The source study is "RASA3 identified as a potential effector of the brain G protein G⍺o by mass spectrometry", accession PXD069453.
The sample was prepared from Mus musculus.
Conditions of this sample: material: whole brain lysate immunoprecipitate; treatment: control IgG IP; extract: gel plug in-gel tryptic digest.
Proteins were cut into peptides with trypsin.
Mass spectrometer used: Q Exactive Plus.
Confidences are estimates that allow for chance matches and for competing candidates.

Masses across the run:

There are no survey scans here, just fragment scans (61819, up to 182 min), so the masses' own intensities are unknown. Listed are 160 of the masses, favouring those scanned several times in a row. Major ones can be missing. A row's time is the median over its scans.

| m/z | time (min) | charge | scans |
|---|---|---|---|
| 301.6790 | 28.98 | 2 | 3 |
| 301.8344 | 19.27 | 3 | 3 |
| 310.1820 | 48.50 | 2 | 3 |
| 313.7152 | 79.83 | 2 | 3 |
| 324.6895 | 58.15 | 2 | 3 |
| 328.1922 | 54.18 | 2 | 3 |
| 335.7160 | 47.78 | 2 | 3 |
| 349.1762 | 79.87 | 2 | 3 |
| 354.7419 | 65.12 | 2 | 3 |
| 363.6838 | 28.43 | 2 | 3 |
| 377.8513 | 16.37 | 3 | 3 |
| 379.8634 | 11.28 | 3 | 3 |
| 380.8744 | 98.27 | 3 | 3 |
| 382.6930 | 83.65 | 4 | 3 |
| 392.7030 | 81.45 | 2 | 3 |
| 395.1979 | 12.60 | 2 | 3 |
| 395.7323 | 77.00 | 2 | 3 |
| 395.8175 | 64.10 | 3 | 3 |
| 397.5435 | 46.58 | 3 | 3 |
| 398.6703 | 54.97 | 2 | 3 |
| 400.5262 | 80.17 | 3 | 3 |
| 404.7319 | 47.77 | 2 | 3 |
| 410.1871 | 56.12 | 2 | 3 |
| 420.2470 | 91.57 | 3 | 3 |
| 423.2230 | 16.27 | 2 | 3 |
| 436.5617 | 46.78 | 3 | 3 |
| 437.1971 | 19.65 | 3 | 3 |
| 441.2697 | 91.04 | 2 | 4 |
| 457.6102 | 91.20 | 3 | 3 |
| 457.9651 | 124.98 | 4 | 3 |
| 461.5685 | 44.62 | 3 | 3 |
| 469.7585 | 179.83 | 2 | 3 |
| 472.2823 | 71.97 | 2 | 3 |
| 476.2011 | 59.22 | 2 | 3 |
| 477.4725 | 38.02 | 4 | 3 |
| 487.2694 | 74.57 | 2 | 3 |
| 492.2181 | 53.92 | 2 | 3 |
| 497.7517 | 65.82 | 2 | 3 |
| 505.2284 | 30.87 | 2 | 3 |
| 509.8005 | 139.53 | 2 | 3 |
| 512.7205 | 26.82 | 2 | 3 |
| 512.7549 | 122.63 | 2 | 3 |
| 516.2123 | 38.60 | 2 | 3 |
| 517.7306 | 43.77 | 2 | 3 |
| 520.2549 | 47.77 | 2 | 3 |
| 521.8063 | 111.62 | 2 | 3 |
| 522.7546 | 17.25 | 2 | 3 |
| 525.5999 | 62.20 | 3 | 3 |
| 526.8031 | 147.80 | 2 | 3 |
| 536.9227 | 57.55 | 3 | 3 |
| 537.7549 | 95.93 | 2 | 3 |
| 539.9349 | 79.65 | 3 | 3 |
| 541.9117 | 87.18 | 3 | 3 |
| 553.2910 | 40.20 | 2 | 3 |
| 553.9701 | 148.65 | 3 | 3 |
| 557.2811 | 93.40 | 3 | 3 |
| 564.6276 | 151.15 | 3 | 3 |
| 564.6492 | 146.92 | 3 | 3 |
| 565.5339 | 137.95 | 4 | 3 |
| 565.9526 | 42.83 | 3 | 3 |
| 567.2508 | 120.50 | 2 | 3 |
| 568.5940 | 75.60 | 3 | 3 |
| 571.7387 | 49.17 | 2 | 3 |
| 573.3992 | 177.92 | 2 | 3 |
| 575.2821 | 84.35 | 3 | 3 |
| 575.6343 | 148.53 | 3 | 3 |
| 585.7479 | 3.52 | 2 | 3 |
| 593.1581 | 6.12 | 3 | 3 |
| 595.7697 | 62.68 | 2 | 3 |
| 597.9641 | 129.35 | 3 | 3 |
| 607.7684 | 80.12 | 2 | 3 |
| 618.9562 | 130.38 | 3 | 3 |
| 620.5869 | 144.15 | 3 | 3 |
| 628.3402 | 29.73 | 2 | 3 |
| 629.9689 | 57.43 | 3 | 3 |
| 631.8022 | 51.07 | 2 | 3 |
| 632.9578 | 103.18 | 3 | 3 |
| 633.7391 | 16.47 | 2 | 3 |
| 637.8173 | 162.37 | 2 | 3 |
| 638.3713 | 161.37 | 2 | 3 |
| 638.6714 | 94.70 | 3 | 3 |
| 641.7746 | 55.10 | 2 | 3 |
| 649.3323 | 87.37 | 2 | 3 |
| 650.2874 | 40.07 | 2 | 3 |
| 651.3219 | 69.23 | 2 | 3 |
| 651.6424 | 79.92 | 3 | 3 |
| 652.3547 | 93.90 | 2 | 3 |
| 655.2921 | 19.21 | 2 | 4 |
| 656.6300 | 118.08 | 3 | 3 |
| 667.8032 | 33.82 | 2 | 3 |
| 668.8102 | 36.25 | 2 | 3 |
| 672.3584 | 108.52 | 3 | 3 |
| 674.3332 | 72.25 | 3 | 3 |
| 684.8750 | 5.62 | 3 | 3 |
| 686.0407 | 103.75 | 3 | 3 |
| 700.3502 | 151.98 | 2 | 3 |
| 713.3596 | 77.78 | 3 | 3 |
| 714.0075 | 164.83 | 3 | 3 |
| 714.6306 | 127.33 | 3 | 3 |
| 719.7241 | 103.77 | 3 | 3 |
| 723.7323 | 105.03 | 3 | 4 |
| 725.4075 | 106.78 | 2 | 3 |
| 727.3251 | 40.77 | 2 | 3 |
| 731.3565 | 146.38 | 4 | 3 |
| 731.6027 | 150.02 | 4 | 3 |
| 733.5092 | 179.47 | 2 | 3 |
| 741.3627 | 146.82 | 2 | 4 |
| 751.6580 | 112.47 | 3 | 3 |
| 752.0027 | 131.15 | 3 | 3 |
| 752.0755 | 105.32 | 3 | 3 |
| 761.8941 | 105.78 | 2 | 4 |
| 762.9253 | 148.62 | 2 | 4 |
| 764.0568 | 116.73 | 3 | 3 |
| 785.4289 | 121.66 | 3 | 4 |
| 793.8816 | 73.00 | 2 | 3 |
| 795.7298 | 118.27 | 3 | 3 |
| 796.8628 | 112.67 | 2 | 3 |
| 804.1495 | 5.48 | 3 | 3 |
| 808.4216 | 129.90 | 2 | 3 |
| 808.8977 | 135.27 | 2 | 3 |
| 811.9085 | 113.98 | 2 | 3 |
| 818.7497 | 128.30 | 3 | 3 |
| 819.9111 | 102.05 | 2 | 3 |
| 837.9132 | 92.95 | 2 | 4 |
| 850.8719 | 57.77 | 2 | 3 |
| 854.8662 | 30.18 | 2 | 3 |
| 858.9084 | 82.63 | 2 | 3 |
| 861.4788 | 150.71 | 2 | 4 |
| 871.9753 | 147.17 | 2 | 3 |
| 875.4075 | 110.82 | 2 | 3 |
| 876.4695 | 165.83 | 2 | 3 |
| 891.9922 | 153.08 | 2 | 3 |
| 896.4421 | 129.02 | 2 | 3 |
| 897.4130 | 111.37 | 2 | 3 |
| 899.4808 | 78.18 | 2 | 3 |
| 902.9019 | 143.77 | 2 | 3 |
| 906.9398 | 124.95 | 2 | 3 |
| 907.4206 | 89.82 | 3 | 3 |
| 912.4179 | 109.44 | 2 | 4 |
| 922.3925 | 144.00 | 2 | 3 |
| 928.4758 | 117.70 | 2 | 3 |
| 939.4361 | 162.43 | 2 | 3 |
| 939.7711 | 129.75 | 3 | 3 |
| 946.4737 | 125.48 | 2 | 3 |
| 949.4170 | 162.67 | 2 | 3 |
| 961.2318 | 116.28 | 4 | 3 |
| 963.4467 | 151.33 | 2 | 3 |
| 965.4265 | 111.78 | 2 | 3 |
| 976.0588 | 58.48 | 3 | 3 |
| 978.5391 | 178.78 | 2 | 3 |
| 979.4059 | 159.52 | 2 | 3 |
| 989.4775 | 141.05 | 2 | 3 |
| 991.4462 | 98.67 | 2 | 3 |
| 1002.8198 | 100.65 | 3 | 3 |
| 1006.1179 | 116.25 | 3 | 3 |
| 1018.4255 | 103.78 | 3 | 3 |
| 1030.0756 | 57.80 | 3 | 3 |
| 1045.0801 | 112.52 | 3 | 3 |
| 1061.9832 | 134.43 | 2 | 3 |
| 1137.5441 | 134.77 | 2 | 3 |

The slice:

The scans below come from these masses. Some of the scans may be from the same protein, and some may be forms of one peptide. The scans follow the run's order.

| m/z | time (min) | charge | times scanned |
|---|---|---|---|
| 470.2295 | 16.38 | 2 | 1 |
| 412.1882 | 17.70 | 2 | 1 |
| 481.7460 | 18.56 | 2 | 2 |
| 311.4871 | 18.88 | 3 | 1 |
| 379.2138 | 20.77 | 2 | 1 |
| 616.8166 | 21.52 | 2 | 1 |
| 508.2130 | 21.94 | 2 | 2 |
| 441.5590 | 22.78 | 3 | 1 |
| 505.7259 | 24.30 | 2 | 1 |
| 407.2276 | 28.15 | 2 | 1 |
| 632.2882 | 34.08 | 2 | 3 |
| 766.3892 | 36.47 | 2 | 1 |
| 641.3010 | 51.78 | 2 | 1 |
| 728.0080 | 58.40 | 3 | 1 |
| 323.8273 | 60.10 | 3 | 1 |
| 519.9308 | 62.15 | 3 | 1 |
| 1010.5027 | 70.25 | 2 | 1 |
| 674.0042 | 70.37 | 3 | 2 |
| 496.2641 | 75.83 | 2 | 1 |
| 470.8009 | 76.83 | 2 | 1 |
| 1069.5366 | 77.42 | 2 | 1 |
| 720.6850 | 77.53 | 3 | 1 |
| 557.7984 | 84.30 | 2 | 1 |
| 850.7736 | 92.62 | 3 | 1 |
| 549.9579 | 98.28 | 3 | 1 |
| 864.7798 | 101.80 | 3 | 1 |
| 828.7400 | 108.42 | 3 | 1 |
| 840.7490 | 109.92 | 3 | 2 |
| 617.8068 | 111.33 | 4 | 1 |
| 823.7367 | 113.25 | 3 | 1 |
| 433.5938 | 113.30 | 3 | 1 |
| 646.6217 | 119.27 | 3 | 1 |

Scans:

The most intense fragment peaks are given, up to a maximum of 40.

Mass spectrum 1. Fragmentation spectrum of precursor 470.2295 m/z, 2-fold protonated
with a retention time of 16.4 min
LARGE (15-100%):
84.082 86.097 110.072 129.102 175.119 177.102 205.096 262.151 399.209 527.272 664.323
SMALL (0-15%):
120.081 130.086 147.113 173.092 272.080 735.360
Leading candidate: GFAHQHSR - 99%
Source protein: Serine/threonine-protein kinase 25 (Stk25, Q9Z2W1)
Peak assignments: 110.072 = imm H | 527.272 = y4+ | 177.102 = a2+ | 664.323 = y5+ | 205.096 = b2+ | 262.151 = y2+ | 175.119 = y1+ | 399.209 = y3+ | 120.081 = imm F | 735.360 = y6+

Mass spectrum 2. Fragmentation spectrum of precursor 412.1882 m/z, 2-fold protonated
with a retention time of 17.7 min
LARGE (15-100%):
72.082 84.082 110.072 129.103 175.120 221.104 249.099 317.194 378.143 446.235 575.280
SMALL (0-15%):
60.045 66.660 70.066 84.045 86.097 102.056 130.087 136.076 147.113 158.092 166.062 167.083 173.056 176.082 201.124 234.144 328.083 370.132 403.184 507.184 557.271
Leading candidate: [Gln->pyro-Glu]-QHEEAAR - 98%
Source protein: Afadin (Afdn, Q9QZQ1)
Peak assignments: 249.099 = b2+ | 221.104 = a2+ | 575.280 = y5+ | 446.235 = y4+ | 175.120 = y1+ | 110.072 = imm H | 317.194 = y3+ | 378.143 = b3+ | 557.271 = y5-H2O+ | 102.056 = imm E | 158.092 = y1-NH3+ | 84.045 = a1+ | 403.184 = precursor-H2O++ | 507.184 = b4+

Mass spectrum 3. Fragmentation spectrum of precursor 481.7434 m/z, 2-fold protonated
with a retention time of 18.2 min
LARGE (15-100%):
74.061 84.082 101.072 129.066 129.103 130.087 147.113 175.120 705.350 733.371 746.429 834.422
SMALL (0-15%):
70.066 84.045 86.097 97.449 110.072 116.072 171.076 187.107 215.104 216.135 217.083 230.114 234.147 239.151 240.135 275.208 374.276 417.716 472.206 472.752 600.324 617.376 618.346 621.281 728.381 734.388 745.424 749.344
Leading candidate: GATDEDVKK - 99%
Source protein: DnaJ homolog subfamily B member 4 (Dnajb4, Q9D832)
Peak assignments: 129.103 = y1-H2O+ | 101.072 = a2+ | 84.082 = imm K-NH3 | 147.113 = y1+ | 74.061 = imm T | 129.066 = b2+ | 834.422 = y7+ | 130.087 = y1-NH3+ | 733.371 = y6+ | 618.346 = y5+ | 84.045 = imm E-H2O | 374.276 = y3+ | 275.208 = y2+ | 230.114 = b3+ | 417.716 = y7++

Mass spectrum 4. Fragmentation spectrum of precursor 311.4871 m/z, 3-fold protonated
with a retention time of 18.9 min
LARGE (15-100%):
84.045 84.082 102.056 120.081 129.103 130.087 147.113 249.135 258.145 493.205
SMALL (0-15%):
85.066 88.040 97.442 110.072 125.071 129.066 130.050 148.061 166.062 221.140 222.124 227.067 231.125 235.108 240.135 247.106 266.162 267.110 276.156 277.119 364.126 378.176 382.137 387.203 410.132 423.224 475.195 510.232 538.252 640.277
Leading candidate: KHEDFEK - 99%
Source protein: Spectrin alpha chain, non-erythrocytic 1 (Sptan1, P16546)
Peak assignments: 84.082 = imm K-NH3 | 120.081 = imm F | 249.135 = b2-NH3+ | 102.056 = imm E | 129.103 = y1-H2O+ | 258.145 = y2-H2O+ | 130.087 = y1-NH3+ | 147.113 = y1+ | 84.045 = imm E-H2O | 493.205 = b4-NH3+ | 110.072 = imm H | 276.156 = y2+ | 382.137 = int HED | 423.224 = y3+ | 247.106 = b4-NH3++ | 378.176 = b3-NH3+ | 364.126 = int HED-H2O | 538.252 = y4+ | 125.071 = b2-NH3++ | 277.119 = int FE | 266.162 = b2+ | 267.110 = int HE | 88.040 = imm D | 510.232 = b4+ | 640.277 = b5-NH3+

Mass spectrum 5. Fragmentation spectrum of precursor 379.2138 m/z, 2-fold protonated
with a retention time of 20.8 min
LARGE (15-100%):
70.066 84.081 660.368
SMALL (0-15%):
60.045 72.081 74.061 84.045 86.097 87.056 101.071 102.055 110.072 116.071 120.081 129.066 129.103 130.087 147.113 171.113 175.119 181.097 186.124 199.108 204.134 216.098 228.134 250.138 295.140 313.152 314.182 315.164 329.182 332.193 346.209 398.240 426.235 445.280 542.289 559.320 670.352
Leading candidate: PTNLQGK - 90%; else PTNIQGK - 10%
Source protein: Spectrin alpha chain, non-erythrocytic 1 (Sptan1, P16546) (or a close relative)
Peak assignments for the first candidate: 70.066 = imm P | 84.081 = imm K-NH3 | 660.368 = y6+ | 171.113 = a2+ | 129.103 = y1-H2O+ | 559.320 = y5+ | 204.134 = y2+ | 86.097 = imm L/I | 332.193 = y3+ | 84.045 = imm Q-NH3 | 147.113 = y1+ | 199.108 = b2+ | 216.098 = int TN | 315.164 = y3-NH3+ | 313.152 = b3+ | 130.087 = y1-NH3+ | 445.280 = y4+ | 101.071 = imm Q | 314.182 = y3-H2O+ | 542.289 = y5-NH3+ | 329.182 = int TNL | 398.240 = a4+ | 186.124 = y2-H2O+ | 228.134 = int NL | 74.061 = imm T | 181.097 = b2-H2O+ | 426.235 = b4+ | 295.140 = b3-H2O+ | 87.056 = imm N

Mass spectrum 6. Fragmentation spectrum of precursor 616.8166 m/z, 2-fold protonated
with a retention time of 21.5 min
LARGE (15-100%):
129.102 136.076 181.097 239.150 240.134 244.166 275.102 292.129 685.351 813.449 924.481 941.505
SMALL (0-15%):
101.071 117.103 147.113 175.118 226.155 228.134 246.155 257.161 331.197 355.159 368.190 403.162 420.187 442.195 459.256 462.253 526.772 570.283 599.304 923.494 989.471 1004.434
Leading candidate: YQQKPEQSPK - 99%
Source protein: Ig kappa chain V-V region MOPC 21 (P01634)
Peak assignments: 685.351 = y6+ | 136.076 = imm Y | 292.129 = b2+ | 244.166 = y2+ | 813.449 = y7+ | 941.505 = y8+ | 924.481 = y8-NH3+ | 129.102 = y1-H2O+ | 275.102 = b2-NH3+ | 101.071 = imm Q | 459.256 = y4+ | 442.195 = int PEQS | 331.197 = y3+ | 923.494 = y8-H2O+ | 420.187 = b3+ | 257.161 = int QK | 526.772 = y9-NH3++ | 226.155 = y2-H2O+ | 147.113 = y1+ | 355.159 = int PEQ | 570.283 = y5-H2O+ | 989.471 = b8+ | 462.253 = y8-H2O++ | 403.162 = b3-NH3+

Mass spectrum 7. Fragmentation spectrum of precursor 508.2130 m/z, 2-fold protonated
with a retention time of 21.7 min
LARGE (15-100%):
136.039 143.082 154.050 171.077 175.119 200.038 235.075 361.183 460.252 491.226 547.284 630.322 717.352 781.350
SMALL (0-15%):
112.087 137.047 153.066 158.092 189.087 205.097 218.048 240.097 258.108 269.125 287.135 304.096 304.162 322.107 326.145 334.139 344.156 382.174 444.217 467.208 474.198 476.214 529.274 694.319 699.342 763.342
Leading candidate: SM[Oxidation]SM[Oxidation]SVGER - 99%
Source protein: Ig kappa chain V-V region MOPC 21 (P01634)
Peak assignments: 717.352 = y7-CH4SO+ | 781.350 = y7+ | 235.075 = b2+ | 175.119 = y1+ | 547.284 = y5+ | 361.183 = y3+ | 171.077 = b2-CH4SO+ | 460.252 = y4+ | 630.322 = y6-CH4SO+ | 344.156 = y3-NH3+ | 694.319 = y6+ | 322.107 = b3+ | 763.342 = y7-H2O+ | 158.092 = y1-NH3+ | 382.174 = y7-H2O++ | 304.096 = b3-H2O+ | 529.274 = y5-H2O+ | 287.135 = y2-NH3+ | 258.108 = b3-CH4SO+ | 112.087 = imm R-NH3 | 476.214 = precursor-CH4SO++ | 304.162 = y2+

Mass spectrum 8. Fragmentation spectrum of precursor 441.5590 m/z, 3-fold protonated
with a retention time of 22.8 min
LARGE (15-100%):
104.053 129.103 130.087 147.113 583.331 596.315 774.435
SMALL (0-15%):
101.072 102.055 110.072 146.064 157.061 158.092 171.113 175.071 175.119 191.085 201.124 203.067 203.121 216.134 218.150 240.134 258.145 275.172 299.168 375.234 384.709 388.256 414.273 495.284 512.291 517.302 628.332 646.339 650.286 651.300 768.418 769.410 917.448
Leading candidate: MSDSKKEELQK - 99%
Source protein: Endoplasmic reticulum resident protein 29 (Erp29, P57759)
Peak assignments: 104.053 = imm M | 129.103 = y1-H2O+ | 147.113 = y1+ | 130.087 = y1-NH3+ | 596.315 = y10++ | 774.435 = y6+ | 646.339 = y5+ | 191.085 = a2+ | 101.072 = imm Q | 216.134 = int SK | 495.284 = y8++ | 258.145 = y2-NH3+ | 388.256 = y3+ | 275.172 = y2+ | 203.067 = int SD | 102.055 = imm E | 517.302 = y4+ | 628.332 = y5-H2O+ | 175.071 = int SD-CO

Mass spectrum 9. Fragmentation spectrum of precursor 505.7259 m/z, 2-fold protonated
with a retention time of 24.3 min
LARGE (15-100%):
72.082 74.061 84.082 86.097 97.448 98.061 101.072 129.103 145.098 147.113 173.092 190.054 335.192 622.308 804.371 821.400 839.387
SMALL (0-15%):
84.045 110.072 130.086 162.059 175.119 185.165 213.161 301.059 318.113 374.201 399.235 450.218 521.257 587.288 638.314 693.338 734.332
Leading candidate: [Acetyl]-M[Oxidation]QATADSTK - 99%
Source protein: Reticulon (Rtn1, A3QM89)
Peak assignments: 190.054 = b1+ | 145.098 = int AT-CO | 129.103 = y1-H2O+ | 622.308 = y6+ | 101.072 = imm Q | 84.082 = imm K-NH3 | 804.371 = y8-NH3+ | 173.092 = int AT | 147.113 = y1+ | 335.192 = y3+ | 821.400 = y8+ | 74.061 = imm T | 521.257 = y5+ | 318.113 = b2+ | 162.059 = a1+ | 450.218 = y4+ | 130.086 = y1-NH3+ | 693.338 = y7+ | 84.045 = imm Q-NH3

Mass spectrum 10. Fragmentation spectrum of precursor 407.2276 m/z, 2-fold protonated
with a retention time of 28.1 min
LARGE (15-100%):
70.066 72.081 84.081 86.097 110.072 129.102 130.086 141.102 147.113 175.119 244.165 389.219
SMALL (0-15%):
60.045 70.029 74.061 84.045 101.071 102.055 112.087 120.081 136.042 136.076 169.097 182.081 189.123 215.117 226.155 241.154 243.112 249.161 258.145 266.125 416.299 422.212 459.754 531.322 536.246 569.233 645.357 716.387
Leading candidate: KPEQSPK - 20%; else PASSAGVPK - 15%
Source protein: Ig kappa chain V-V region MOPC 21 (P01634) (or a close relative), if the peptide is right
Peak assignments for the first candidate: 70.066 = imm P | 129.102 = y1-H2O+ | 147.113 = y1+ | 84.081 = imm K-NH3 | 244.165 = y2+ | 130.086 = y1-NH3+ | 60.045 = imm S | 84.045 = imm E-H2O | 101.071 = imm Q | 102.055 = imm E | 226.155 = b2+

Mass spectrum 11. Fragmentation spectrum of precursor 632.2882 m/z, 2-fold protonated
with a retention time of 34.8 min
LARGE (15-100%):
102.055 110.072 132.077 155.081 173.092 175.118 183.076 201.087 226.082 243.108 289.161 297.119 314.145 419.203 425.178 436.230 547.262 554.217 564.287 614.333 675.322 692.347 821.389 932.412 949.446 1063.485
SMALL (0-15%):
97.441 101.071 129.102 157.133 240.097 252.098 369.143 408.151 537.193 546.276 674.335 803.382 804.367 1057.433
Leading candidate: EANQQ[Deamidated]QQFNR - 99%
Source protein: Spectrin alpha chain, non-erythrocytic 1 (Sptan1, P16546)
Peak assignments: 692.347 = y5+ | 821.389 = y6+ | 564.287 = y4+ | 436.230 = y3+ | 289.161 = y2+ | 175.118 = y1+ | 183.076 = b2-H2O+ | 297.119 = b3-H2O+ | 173.092 = a2+ | 949.446 = y7+ | 243.108 = int NQ | 1063.485 = y8+ | 201.087 = b2+ | 675.322 = y5-NH3+ | 932.412 = y7-NH3+ | 425.178 = b4-H2O+ | 314.145 = int ANQ | 102.055 = a1+ | 554.217 = b5-H2O+ | 419.203 = y3-NH3+ | 547.262 = y4-NH3+ | 101.071 = imm Q | 546.276 = y4-H2O+ | 804.367 = y6-NH3+

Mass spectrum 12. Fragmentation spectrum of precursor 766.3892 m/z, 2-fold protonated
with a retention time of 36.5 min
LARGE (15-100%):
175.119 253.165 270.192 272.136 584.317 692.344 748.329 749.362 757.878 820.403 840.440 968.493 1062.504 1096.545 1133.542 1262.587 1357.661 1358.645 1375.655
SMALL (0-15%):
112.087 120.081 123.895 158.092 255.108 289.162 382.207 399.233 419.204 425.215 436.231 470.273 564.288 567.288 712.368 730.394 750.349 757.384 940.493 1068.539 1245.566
Relative to scan 11, the neutral mass is about 268.20 Da heavier. Shared peaks include that scan's y1+, y2+, y3+, y4+ and y5+.
Leading candidate: LREANQQQQFNR - 99%
Source protein: Spectrin alpha chain, non-erythrocytic 1 (Sptan1, P16546)
Peak assignments: 175.119 = y1+ | 757.878 = precursor-NH3++ | 253.165 = b2-NH3+ | 1262.587 = y10+ | 1357.661 = b11+ | 270.192 = b2+ | 692.344 = y5+ | 1133.542 = y9+ | 1062.504 = y8+ | 272.136 = y2-NH3+ | 968.493 = b8+ | 584.317 = b5+ | 1096.545 = b9+ | 820.403 = y6+ | 840.440 = b7+ | 289.162 = y2+ | 757.384 = precursor-H2O++ | 382.207 = b3-NH3+ | 1245.566 = y10-NH3+ | 567.288 = b5-NH3+ | 712.368 = b6+ | 470.273 = b4+ | 564.288 = y4+ | 436.231 = y3+ | 120.081 = imm F | 112.087 = imm R-NH3 | 158.092 = y1-NH3+ | 940.493 = a8+ | 419.204 = y3-NH3+ | 399.233 = b3+

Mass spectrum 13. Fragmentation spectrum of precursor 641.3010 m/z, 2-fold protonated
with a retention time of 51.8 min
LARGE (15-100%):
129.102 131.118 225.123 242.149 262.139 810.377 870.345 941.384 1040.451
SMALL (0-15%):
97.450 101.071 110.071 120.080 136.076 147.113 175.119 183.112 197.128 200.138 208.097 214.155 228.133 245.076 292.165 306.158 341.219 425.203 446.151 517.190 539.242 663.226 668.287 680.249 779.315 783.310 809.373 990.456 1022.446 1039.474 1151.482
Leading candidate: LQVASDENYKD - 99%
Source protein: Spectrin alpha chain, non-erythrocytic 1 (Sptan1, P16546)
Peak assignments: 242.149 = b2+ | 1040.451 = y9+ | 941.384 = y8+ | 225.123 = b2-NH3+ | 262.139 = y2+ | 870.345 = y7+ | 341.219 = b3+ | 214.155 = a2+ | 668.287 = y5+ | 539.242 = y4+ | 292.165 = int YK | 425.203 = y3+ | 101.071 = imm Q | 1151.482 = y10-NH3+ | 200.138 = int QV-CO | 228.133 = int QV | 783.310 = y6+ | 245.076 = int DE | 136.076 = imm Y | 446.151 = int SDEN | 1022.446 = y9-H2O+

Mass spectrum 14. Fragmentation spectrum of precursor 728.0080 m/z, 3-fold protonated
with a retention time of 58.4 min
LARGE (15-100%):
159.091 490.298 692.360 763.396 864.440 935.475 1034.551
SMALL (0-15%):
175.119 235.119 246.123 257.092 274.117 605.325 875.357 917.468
Leading candidate: WSPHHNC[Carbamidomethyl]TQVATASDTTLR - 99%
Source protein: EARP and GARP complex-interacting protein 1 (Eipr1, Q8K0G5)
Peak assignments: 935.475 = y9+ | 864.440 = y8+ | 692.360 = y6+ | 763.396 = y7+ | 1034.551 = y10+ | 490.298 = y4+ | 159.091 = imm W | 605.325 = y5+ | 274.117 = b2+ | 175.119 = y1+ | 917.468 = y9-H2O+ | 235.119 = int PH | 246.123 = a2+

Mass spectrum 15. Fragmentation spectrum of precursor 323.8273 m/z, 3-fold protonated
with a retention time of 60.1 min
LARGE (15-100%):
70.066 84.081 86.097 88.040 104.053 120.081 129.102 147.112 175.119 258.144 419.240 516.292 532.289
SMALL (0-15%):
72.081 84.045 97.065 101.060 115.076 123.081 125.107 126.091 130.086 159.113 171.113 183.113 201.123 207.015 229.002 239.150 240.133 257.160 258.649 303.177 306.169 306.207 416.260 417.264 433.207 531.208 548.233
Leading candidate: [Acetyl]-KFDDFQK - 85%
Source protein: Spectrin alpha chain, non-erythrocytic 1 (Sptan1, P16546)
Peak assignments: 120.081 = imm F | 129.102 = y1-H2O+ | 84.081 = imm K-NH3 | 258.144 = y2-NH3+ | 147.112 = y1+ | 88.040 = imm D | 548.233 = b4+ | 130.086 = y1-NH3+ | 257.160 = y2-H2O+ | 84.045 = imm Q-NH3 | 171.113 = b1+ | 531.208 = b4-NH3+ | 433.207 = b3+

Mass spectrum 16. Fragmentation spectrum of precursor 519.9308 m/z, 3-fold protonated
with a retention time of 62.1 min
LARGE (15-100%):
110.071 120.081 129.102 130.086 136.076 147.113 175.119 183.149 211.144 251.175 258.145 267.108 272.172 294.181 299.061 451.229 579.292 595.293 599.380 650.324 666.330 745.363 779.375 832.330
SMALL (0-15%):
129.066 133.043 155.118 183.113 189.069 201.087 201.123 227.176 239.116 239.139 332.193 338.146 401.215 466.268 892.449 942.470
Leading candidate: HQ[Deamidated]ALQAEIAGHEPR - 98%
Source protein: Spectrin alpha chain, non-erythrocytic 1 (Sptan1, P16546)
Peak assignments: 110.071 = imm H | 666.330 = y6+ | 272.172 = y2+ | 779.375 = b7+ | 595.293 = y5+ | 175.119 = y1+ | 650.324 = b6+ | 579.292 = b5+ | 267.108 = b2+ | 451.229 = b4+ | 201.087 = int Q[Deamidated]A | 129.066 = int AG | 239.116 = a2+ | 401.215 = y3+ | 338.146 = b3+ | 892.449 = b8+

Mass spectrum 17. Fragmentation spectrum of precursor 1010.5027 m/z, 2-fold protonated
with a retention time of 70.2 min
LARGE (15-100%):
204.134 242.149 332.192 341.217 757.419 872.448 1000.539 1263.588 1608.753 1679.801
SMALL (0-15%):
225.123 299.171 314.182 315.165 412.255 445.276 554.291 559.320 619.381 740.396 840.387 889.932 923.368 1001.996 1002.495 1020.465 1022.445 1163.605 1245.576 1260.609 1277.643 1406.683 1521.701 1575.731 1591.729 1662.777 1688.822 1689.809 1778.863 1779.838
Against scan 13, this peptide measures about 738.40 Da heavier. Recurring here: that scan's b2+ and b3+. Moved by the same mass: scan 13's y2+ to 1000.539 (y9+ here), y3+ to 1163.605 (y10+ here), y4+ to 1277.643 (y11+ here), y5+ to 1406.683 (y12+ here), y6+ to 1521.701 (y13+ here).
Leading candidate: LQVASDENYKDPTNLQGK - 99%
Source protein: Spectrin alpha chain, non-erythrocytic 1 (Sptan1, P16546)
Peak assignments: 242.149 = b2+ | 757.419 = y7+ | 341.217 = b3+ | 1263.588 = b11+ | 872.448 = y8+ | 204.134 = y2+ | 1000.539 = y9+ | 332.192 = y3+ | 1679.801 = y15+ | 1608.753 = y14+ | 225.123 = b2-NH3+ | 315.165 = y3-NH3+ | 314.182 = y3-H2O+ | 1406.683 = y12+ | 445.276 = y4+ | 1277.643 = y11+ | 1778.863 = y16+ | 1163.605 = y10+ | 559.320 = y5+ | 412.255 = b4+ | 1521.701 = y13+ | 840.387 = y15++ | 740.396 = y7-NH3+ | 1002.495 = precursor-NH3++ isotope | 299.171 = int QVA | 1591.729 = y14-NH3+ | 1662.777 = y15-NH3+ | 1020.465 = b9+ | 1260.609 = y11-NH3+ | 1245.576 = b11-H2O+ | 889.932 = y16++ | 554.291 = int PTNLQ | 1575.731 = b14+ | 1001.996 = precursor-NH3++ | 1688.822 = b15+

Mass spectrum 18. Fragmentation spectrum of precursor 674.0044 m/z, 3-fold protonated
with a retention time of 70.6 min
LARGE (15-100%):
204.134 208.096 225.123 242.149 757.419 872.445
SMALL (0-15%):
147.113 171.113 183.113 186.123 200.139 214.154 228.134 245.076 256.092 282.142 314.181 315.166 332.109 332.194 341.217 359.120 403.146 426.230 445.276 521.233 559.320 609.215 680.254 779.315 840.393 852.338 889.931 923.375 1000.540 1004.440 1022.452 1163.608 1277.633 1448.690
The same neutral mass as scan 17, in a different charge state and at about the same time. Recurring here: scan 17's y4+, y5+, y7+, y8+, y9+, y10+, y15++ and y16++.
Leading candidate: LQVASDENYKDPTNLQGK - 99%
Source protein: Spectrin alpha chain, non-erythrocytic 1 (Sptan1, P16546)
Peak assignments: 242.149 = b2+ | 757.419 = y7+ | 225.123 = b2-NH3+ | 204.134 = y2+ | 872.445 = y8+ | 1000.540 = y9+ | 332.194 = y3+ | 341.217 = b3+ | 315.166 = y3-NH3+ | 889.931 = y16++ | 314.181 = y3-H2O+ | 445.276 = y4+ | 1163.608 = y10+ | 840.393 = y15++ | 200.139 = int QV-CO | 171.113 = int VA | 186.123 = y2-H2O+ | 559.320 = y5+ | 214.154 = a2+ | 332.109 = int SDE | 403.146 = int ASDE | 228.134 = int QV | 359.120 = int DEN | 245.076 = int DE | 147.113 = y1+ | 521.233 = int NYKD

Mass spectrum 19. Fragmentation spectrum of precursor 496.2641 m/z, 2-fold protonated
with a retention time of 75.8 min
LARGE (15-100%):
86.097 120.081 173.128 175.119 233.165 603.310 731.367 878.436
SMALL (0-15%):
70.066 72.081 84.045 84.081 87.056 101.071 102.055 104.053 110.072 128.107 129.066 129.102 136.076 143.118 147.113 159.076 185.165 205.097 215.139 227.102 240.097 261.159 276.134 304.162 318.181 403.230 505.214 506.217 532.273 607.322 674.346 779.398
Leading candidate: LFGAAEVQ[Deamidated]R - 99%
Source protein: Spectrin alpha chain, non-erythrocytic 1 (Sptan1, P16546)
Peak assignments: 86.097 = imm L/I | 731.367 = y7+ | 120.081 = imm F | 233.165 = a2+ | 878.436 = y8+ | 603.310 = y5+ | 175.119 = y1+ | 261.159 = b2+ | 674.346 = y6+ | 84.045 = imm E-H2O | 72.081 = imm V | 532.273 = y4+ | 318.181 = b3+ | 102.055 = imm E | 403.230 = y3+ | 101.071 = int GA-CO | 276.134 = int FGA | 205.097 = int FG | 304.162 = y2+ | 129.066 = int GA

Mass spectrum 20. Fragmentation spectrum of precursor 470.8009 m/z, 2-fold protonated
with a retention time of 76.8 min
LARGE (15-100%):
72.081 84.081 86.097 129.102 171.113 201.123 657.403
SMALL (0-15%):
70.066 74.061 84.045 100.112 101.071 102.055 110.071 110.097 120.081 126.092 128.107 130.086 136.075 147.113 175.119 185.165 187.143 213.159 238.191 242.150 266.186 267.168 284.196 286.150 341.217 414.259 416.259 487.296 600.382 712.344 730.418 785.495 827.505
Leading candidate: [Acetyl]-LKGLALQR - 60%; else LK[Acetyl]GLALQR - 30%
Source protein: Spectrin alpha chain, non-erythrocytic 1 (Sptan1, P16546)
Peak assignments for the first candidate: 657.403 = y6+ | 86.097 = imm L/I | 171.113 = int GL | 84.081 = imm K-NH3 | 175.119 = y1+ | 128.107 = a1+ | 487.296 = y4+ | 266.186 = b2-H2O+ | 84.045 = imm Q-NH3 | 600.382 = y5+ | 101.071 = imm Q | 267.168 = b2-NH3+ | 416.259 = y3+ | 242.150 = int LQ | 284.196 = b2+ | 341.217 = b3+ | 286.150 = y2-NH3+ | 785.495 = y7+

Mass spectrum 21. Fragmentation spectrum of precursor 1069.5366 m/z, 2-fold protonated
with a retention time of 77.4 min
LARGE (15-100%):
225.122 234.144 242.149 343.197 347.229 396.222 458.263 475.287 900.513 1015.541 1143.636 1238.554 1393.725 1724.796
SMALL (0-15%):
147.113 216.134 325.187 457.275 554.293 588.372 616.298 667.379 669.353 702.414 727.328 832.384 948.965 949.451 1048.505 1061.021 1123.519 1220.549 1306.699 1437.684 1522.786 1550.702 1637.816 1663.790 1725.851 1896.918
Leading candidate: LQTASDESYKDPTNIQLSK - 99%
Source protein: a variant or close relative of Spectrin alpha chain, non-erythrocytic 1 (Sptan1, P16546)
Peak assignments: 900.513 = y8+ | 242.149 = b2+ | 1238.554 = b11+ | 1015.541 = y9+ | 347.229 = y3+ | 234.144 = y2+ | 475.287 = y4+ | 1143.636 = y10+ | 343.197 = b3+ | 1393.725 = y12+ | 458.263 = y4-NH3+ | 396.222 = b4-H2O+ | 225.122 = b2-NH3+ | 588.372 = y5+ | 1306.699 = y11+ | 1896.918 = y17+ | 1663.790 = b15+ | 325.187 = b3-H2O+ | 1637.816 = y14+ | 1522.786 = y13+ | 457.275 = y4-H2O+ | 147.113 = y1+ | 1220.549 = b11-H2O+ | 702.414 = y6+ | 948.965 = y17++ | 1550.702 = b14+ | 727.328 = b7-H2O+ | 554.293 = int PTNIQ | 216.134 = y2-H2O+ | 1061.021 = precursor-NH3++ | 616.298 = b6+ | 667.379 = int PTNIQL | 1123.519 = b10+

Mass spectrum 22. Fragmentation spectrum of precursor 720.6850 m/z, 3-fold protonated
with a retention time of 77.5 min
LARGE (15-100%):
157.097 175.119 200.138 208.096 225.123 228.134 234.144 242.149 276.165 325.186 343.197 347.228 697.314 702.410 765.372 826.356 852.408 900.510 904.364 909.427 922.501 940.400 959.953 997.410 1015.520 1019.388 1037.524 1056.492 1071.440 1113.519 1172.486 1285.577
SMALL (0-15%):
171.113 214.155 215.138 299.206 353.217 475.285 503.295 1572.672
Leading candidate: LQTASDESYKDPTNIQLSK with a sodium ion in place of a proton (+21.982 Da) (unlocalised) - 40%
Source protein: a variant or close relative of Spectrin alpha chain, non-erythrocytic 1 (Sptan1, P16546), if the peptide is right
Peak assignments: 242.149 = b2+ | 900.510 = y8+ | 959.953 = y17++ | 909.427 = y16++ | 225.123 = b2-NH3+ | 234.144 = y2+ | 228.134 = int NI | 200.138 = int NI-CO | 347.228 = y3+ | 702.410 = y6+ | 343.197 = b3+ | 325.186 = b3-H2O+ | 475.285 = y4+ | 1572.672 = b14+ | 214.155 = a2+

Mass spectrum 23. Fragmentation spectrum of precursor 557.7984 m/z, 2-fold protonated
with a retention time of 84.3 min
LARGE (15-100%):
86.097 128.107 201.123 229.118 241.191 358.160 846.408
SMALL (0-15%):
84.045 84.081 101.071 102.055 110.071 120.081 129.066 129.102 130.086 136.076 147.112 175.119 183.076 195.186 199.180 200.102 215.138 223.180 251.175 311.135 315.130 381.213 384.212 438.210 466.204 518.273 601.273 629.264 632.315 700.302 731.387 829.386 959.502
Leading candidate: [Acetyl]-LIDVNHYAK - 85%
Source protein: Spectrin alpha chain, non-erythrocytic 1 (Sptan1, P16546)
Peak assignments: 128.107 = a1+ | 86.097 = imm L/I | 201.123 = y2-NH3+ | 846.408 = y7+ | 241.191 = a2+ | 229.118 = int ID | 110.071 = imm H | 129.102 = y1-H2O+ | 466.204 = int DVNH | 84.081 = imm K-NH3 | 959.502 = y8+ | 147.112 = y1+ | 136.076 = imm Y | 384.212 = b3+ | 731.387 = y6+ | 518.273 = y4+ | 632.315 = y5+ | 130.086 = y1-NH3+ | 829.386 = y7-NH3+ | 381.213 = y3+ | 251.175 = b2-H2O+

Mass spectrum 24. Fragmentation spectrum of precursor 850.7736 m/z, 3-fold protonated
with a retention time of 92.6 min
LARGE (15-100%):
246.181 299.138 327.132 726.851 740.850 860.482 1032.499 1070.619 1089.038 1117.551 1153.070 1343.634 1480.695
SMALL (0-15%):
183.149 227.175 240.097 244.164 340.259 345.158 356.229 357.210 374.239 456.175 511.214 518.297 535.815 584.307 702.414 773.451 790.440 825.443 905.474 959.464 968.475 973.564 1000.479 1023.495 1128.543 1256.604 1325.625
Leading candidate: ALC[Carbamidomethyl]AEADRLQQSHPLSASQIQVK - 99%
Source protein: Spectrin alpha chain, non-erythrocytic 1 (Sptan1, P16546)
Peak assignments: 1070.619 = y10+ | 1480.695 = b13+ | 1343.634 = b12+ | 1032.499 = b19++ | 860.482 = y8+ | 246.181 = y2+ | 1089.038 = b20++ | 1153.070 = b21++ | 740.850 = b13++ | 1256.604 = b11+ | 345.158 = b3+ | 973.564 = y9+ | 1128.543 = b10+ | 535.815 = y10++ | 374.239 = y3+ | 1023.495 = b19-H2O++ | 357.210 = y3-NH3+ | 1325.625 = b12-H2O+ | 773.451 = y7+ | 244.164 = y4++ | 968.475 = b18++ | 356.229 = y3-H2O+ | 702.414 = y6+ | 959.464 = b18-H2O++ | 1000.479 = b9+

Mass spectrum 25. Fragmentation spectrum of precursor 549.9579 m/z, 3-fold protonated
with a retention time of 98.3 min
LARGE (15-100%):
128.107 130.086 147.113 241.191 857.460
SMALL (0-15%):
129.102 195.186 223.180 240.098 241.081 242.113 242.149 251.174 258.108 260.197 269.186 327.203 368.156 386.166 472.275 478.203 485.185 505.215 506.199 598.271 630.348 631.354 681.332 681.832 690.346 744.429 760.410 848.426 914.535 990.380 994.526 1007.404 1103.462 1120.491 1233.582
Leading candidate: [Acetyl]-LIQEQHPEEELIK - 85%
Source protein: Spectrin alpha chain, non-erythrocytic 1 (Sptan1, P16546)
Peak assignments: 128.107 = a1+ | 241.191 = a2+ | 857.460 = y7+ | 147.113 = y1+ | 130.086 = y1-NH3+ | 260.197 = y2+ | 129.102 = y1-H2O+ | 681.832 = y11-NH3++ | 598.271 = int PEEEL | 994.526 = y8+ | 386.166 = int QEQ | 269.186 = b2+ | 485.185 = int PEEE | 681.332 = y11-H2O++ | 258.108 = int QE | 251.174 = b2-H2O+ | 242.149 = int IQ | 240.098 = int QE-H2O | 760.410 = y6+ | 368.156 = int QEQ-H2O | 690.346 = y11++

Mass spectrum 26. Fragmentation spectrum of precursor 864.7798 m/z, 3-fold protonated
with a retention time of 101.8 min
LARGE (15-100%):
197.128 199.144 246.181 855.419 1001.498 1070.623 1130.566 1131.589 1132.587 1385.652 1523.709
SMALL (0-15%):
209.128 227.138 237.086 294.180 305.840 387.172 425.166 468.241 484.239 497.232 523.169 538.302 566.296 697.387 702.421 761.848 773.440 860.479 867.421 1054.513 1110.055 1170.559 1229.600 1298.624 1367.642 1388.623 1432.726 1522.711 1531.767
Against scan 24, the neutral mass is about 42.02 Da heavier. Shared peaks include scan 24's y2+, y6+, y7+, y8+ and y10+. Moved by the same mass: that scan's b3+ to 387.172, b10+ to 1170.559, b11+ to 1298.624, b12+ to 1385.652, b13+ to 1522.711.
Leading candidate: [Acetyl]-ALC[Carbamidomethyl]AEADRLQQSHPLSASQIQVK - 80%
Source protein: Spectrin alpha chain, non-erythrocytic 1 (Sptan1, P16546), if the peptide is right
Peak assignments: 1070.623 = y10+ | 246.181 = y2+ | 199.144 = a2+ | 1385.652 = b12+ | 860.479 = y8+ | 1522.711 = b13+ | 1170.559 = b10+ | 702.421 = y6+ | 1367.642 = b12-H2O+ | 387.172 = b3+ | 1298.624 = b11+ | 761.848 = b13++ | 1110.055 = b20++ | 227.138 = b2+ | 209.128 = b2-H2O+ | 773.440 = y7+

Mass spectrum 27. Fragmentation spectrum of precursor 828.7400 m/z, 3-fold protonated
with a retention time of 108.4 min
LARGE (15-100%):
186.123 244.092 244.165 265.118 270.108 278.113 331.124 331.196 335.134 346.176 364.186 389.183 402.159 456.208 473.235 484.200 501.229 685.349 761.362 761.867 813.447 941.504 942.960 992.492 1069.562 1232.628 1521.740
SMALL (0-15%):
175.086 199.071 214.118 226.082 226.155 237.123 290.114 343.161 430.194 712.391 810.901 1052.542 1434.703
Compared with scan 6, the neutral mass is about 1251.58 Da heavier. Shared peaks include scan 6's y2+, y3+, y6+, y7+ and y8+.
Leading candidate: ASENVVTYVSW[Oxidation]YQQKPEQSPK - 90%
Source protein: Ig kappa chain V-V region MOPC 21 (P01634)
Peak assignments: 685.349 = y6+ | 244.165 = y2+ | 501.229 = b5+ | 1521.740 = y12+ | 402.159 = b4+ | 1232.628 = y10+ | 992.492 = y16++ | 813.447 = y7+ | 942.960 = y15++ | 473.235 = a5+ | 331.196 = y3+ | 484.200 = b5-NH3+ | 244.092 = int EN | 270.108 = b3-H2O+ | 346.176 = int VTY-H2O | 1069.562 = y9+ | 331.124 = int SEN | 761.867 = y12++ isotope | 761.362 = y12++ | 265.118 = int TY | 186.123 = int NV-CO | 364.186 = int VTY | 941.504 = y8+ | 389.183 = int VSW[Oxidation] | 290.114 = int SW[Oxidation] | 1052.542 = y9-NH3+ | 226.082 = int EN-H2O | 810.901 = y13++ | 214.118 = int NV | 1434.703 = y11+ | 430.194 = int SENV | 237.123 = int TY-CO | 226.155 = y2-H2O+ | 343.161 = int ENV

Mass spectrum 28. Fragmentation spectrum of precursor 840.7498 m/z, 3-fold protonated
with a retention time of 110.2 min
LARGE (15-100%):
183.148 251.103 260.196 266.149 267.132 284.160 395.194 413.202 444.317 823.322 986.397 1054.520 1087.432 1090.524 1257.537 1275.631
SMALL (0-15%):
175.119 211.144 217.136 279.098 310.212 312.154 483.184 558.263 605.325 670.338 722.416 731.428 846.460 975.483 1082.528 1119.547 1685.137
Leading candidate: [Delta:H(2)C(2)]-EKEPIVGSTDYGKDEDSAEALLK - 90%
Source protein: Spectrin alpha chain, non-erythrocytic 1 (Sptan1, P16546)
Peak assignments: 413.202 = b3+ | 284.160 = b2+ | 395.194 = b3-H2O+ | 266.149 = b2-H2O+ | 267.132 = b2-NH3+ | 251.103 = int DY-CO | 260.196 = y2+ | 1054.520 = y20++ | 183.148 = int PI-CO | 1090.524 = y10+ | 444.317 = y4+ | 1275.631 = y12+ | 731.428 = y7+ | 211.144 = int PI | 605.325 = b5-H2O+ | 279.098 = int DY | 846.460 = y8+ | 1082.528 = b10+ | 310.212 = int PIV

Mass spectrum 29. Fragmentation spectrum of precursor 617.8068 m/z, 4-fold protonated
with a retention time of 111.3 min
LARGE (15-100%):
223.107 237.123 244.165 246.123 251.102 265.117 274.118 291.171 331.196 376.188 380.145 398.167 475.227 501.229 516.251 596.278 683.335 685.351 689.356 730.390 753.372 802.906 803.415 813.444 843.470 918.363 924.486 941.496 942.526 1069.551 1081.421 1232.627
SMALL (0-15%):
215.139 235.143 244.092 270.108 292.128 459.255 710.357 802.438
Compared with scan 27, this peptide measures about 16.00 Da lighter. Recurring here: scan 27's b5+, y2+, y3+, y6+, y7+, y8+, y9+ and y10+. Moved by the same mass, divided by the ion's charge: that scan's y12++ to 753.372, y13++ to 802.906.
Leading candidate: ASENVVTYVSWYQQKPEQSPK - 99%
Source protein: Ig kappa chain V-V region MOPC 21 (P01634)
Peak assignments: 685.351 = y6+ | 753.372 = y12++ | 501.229 = b5+ | 244.165 = y2+ | 1232.627 = y10+ | 813.444 = y7+ | 924.486 = y8-NH3+ | 683.335 = b7-H2O+ | 803.415 = y13++ isotope | 941.496 = y8+ | 1069.551 = y9+ | 802.906 = y13++ | 331.196 = y3+ | 459.255 = y4+ | 270.108 = b3-H2O+

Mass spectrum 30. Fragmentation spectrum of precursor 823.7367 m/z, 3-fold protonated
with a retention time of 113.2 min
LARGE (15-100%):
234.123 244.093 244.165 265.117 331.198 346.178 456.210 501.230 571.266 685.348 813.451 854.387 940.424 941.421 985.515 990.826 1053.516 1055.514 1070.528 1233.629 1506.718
Against scan 29, this peptide measures about 0.99 Da heavier. The peaks in common include that scan's b5+, y2+, y3+, y6+ and y7+. Shifted by that mass: that scan's y9+ to 1070.528, y10+ to 1233.629.
Leading candidate: ASENVVTYVSWYQQ[Deamidated]KPEQSPK - 70%; else ASENVVTYVSWYQ[Deamidated]QKPEQSPK - 15%
Source protein: Ig kappa chain V-V region MOPC 21 (P01634)
Peak assignments for the first candidate: 685.348 = y6+ | 244.165 = y2+ | 1233.629 = y10+ | 244.093 = int EN | 1053.516 = y9-NH3+ | 265.117 = int TY | 1070.528 = y9+ | 501.230 = b5+ | 331.198 = y3+ | 1506.718 = y12+ | 571.266 = y5-NH3+ | 813.451 = y7+

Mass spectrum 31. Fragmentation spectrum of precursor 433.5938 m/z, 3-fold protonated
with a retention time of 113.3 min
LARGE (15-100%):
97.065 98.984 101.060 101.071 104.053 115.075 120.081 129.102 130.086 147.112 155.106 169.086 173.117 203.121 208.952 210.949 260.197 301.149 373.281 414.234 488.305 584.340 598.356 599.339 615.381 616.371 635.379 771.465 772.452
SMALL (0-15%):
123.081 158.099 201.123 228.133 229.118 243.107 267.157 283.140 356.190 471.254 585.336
Leading candidate: GKDLIGVQN[Deamidated]LLK - 98%
Source protein: Spectrin alpha chain, non-erythrocytic 1 (Sptan1, P16546)
Peak assignments: 129.102 = y1-H2O+ | 147.112 = y1+ | 414.234 = b4+ | 260.197 = y2+ | 599.339 = y5-NH3+ | 130.086 = y1-NH3+ | 584.340 = b6+ | 373.281 = y3+ | 101.071 = imm Q | 616.371 = y5+ | 301.149 = b3+ | 488.305 = y4+ | 772.452 = y7+ | 283.140 = b3-H2O+

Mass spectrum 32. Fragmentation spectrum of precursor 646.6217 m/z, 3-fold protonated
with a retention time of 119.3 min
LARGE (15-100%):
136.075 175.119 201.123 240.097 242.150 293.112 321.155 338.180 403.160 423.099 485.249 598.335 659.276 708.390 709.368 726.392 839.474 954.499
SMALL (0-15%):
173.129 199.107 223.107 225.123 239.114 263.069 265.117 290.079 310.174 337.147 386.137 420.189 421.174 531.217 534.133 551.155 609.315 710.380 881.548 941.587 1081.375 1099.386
Leading candidate: QQYEQC[Carbamidomethyl]M[Oxidation]DLQLFYR - 99%
Source protein: Spectrin alpha chain, non-erythrocytic 1 (Sptan1, P16546)
Peak assignments: 726.392 = y5+ | 598.335 = y4+ | 485.249 = y3+ | 136.075 = imm Y | 175.119 = y1+ | 954.499 = y7+ | 338.180 = y2+ | 240.097 = b2-NH3+ | 709.368 = y5-NH3+ | 839.474 = y6+ | 423.099 = int C[Carbamidomethyl]M[Oxidation]D | 403.160 = b3-NH3+ | 293.112 = int YE | 242.150 = int LQ | 659.276 = b5-H2O+ | 321.155 = y2-NH3+ | 531.217 = b4-H2O+ | 1081.375 = b8-H2O+ | 421.174 = int QYE | 551.155 = int QC[Carbamidomethyl]M[Oxidation]D | 1099.386 = b8+ | 239.114 = b2-H2O+ | 263.069 = int M[Oxidation]D | 265.117 = int YE-CO | 420.189 = b3+

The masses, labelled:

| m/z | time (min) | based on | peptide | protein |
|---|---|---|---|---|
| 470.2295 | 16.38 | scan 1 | GFAHQHSR | Stk25 |
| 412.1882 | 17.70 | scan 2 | [Gln->pyro-Glu]-QHEEAAR | Afdn |
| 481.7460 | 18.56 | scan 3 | GATDEDVKK | Dnajb4 |
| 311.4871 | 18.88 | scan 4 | KHEDFEK | Sptan1 |
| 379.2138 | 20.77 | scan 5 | PTNLQGK | Sptan1 (or a close relative) |
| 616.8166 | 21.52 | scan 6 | YQQKPEQSPK | Ig kappa chain V-V region MOPC 21 (P01634) |
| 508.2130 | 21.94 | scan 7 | SM[Oxidation]SM[Oxidation]SVGER | Ig kappa chain V-V region MOPC 21 (P01634) |
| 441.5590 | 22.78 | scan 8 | MSDSKKEELQK | Erp29 |
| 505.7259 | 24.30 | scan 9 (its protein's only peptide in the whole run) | [Acetyl]-M[Oxidation]QATADSTK | Rtn1 (rests on one peptide) |
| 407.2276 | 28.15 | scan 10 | KPEQSPK (only a guess) | Ig kappa chain V-V region MOPC 21 (P01634) (or a close relative), if the peptide is right |
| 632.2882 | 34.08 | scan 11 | EANQQ[Deamidated]QQFNR | Sptan1 |
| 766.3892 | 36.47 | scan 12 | LREANQQQQFNR | Sptan1 |
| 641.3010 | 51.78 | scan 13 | LQVASDENYKD | Sptan1 |
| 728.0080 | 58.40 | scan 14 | WSPHHNC[Carbamidomethyl]TQVATASDTTLR | Eipr1 |
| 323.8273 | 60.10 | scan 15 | [Acetyl]-KFDDFQK | Sptan1 |
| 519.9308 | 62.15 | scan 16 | HQ[Deamidated]ALQAEIAGHEPR | Sptan1 |
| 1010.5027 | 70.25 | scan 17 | LQVASDENYKDPTNLQGK | Sptan1 |
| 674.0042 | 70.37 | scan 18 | LQVASDENYKDPTNLQGK | Sptan1 |
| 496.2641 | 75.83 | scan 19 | LFGAAEVQ[Deamidated]R | Sptan1 |
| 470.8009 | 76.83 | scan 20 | [Acetyl]-LKGLALQR (site uncertain) | Sptan1 |
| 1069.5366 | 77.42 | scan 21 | LQTASDESYKDPTNIQLSK | a variant or close relative of Sptan1 |
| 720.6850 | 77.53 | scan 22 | LQTASDESYKDPTNIQLSK and a sodium ion in place of a proton (+21.982 Da), position not fixed by the fragments (only a guess) | a variant or close relative of Sptan1, if the peptide is right |
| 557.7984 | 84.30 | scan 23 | [Acetyl]-LIDVNHYAK | Sptan1 |
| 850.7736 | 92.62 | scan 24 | ALC[Carbamidomethyl]AEADRLQQSHPLSASQIQVK | Sptan1 |
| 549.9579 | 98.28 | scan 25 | [Acetyl]-LIQEQHPEEELIK | Sptan1 |
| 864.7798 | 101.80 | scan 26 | [Acetyl]-ALC[Carbamidomethyl]AEADRLQQSHPLSASQIQVK (uncertain) | Sptan1, if the peptide is right |
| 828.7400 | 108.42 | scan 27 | ASENVVTYVSW[Oxidation]YQQKPEQSPK | Ig kappa chain V-V region MOPC 21 (P01634) |
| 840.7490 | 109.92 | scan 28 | [Delta:H(2)C(2)]-EKEPIVGSTDYGKDEDSAEALLK | Sptan1 |
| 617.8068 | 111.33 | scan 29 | ASENVVTYVSWYQQKPEQSPK | Ig kappa chain V-V region MOPC 21 (P01634) |
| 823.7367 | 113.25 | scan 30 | ASENVVTYVSWYQQ[Deamidated]KPEQSPK (site uncertain) | Ig kappa chain V-V region MOPC 21 (P01634) |
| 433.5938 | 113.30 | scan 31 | GKDLIGVQN[Deamidated]LLK | Sptan1 |
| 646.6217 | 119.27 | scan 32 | QQYEQC[Carbamidomethyl]M[Oxidation]DLQLFYR | Sptan1 |

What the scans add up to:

- Scans 4, 5, 11, 12, 13, 15, 16, 17, 18, 19, 20, 21, 23, 24, 25, 28, 31 and 32: 17 peptides of Spectrin alpha chain, non-erythrocytic 1 (Sptan1, P16546) or of its close relatives. Scans 22 and 26 may belong here too.
- Scans 6, 7, 27, 29 and 30: 3 peptides of Ig kappa chain V-V region MOPC 21 (P01634). These scans cover residues 39-47 and 54-74 of its 136 residues. Scan 10 may belong here too.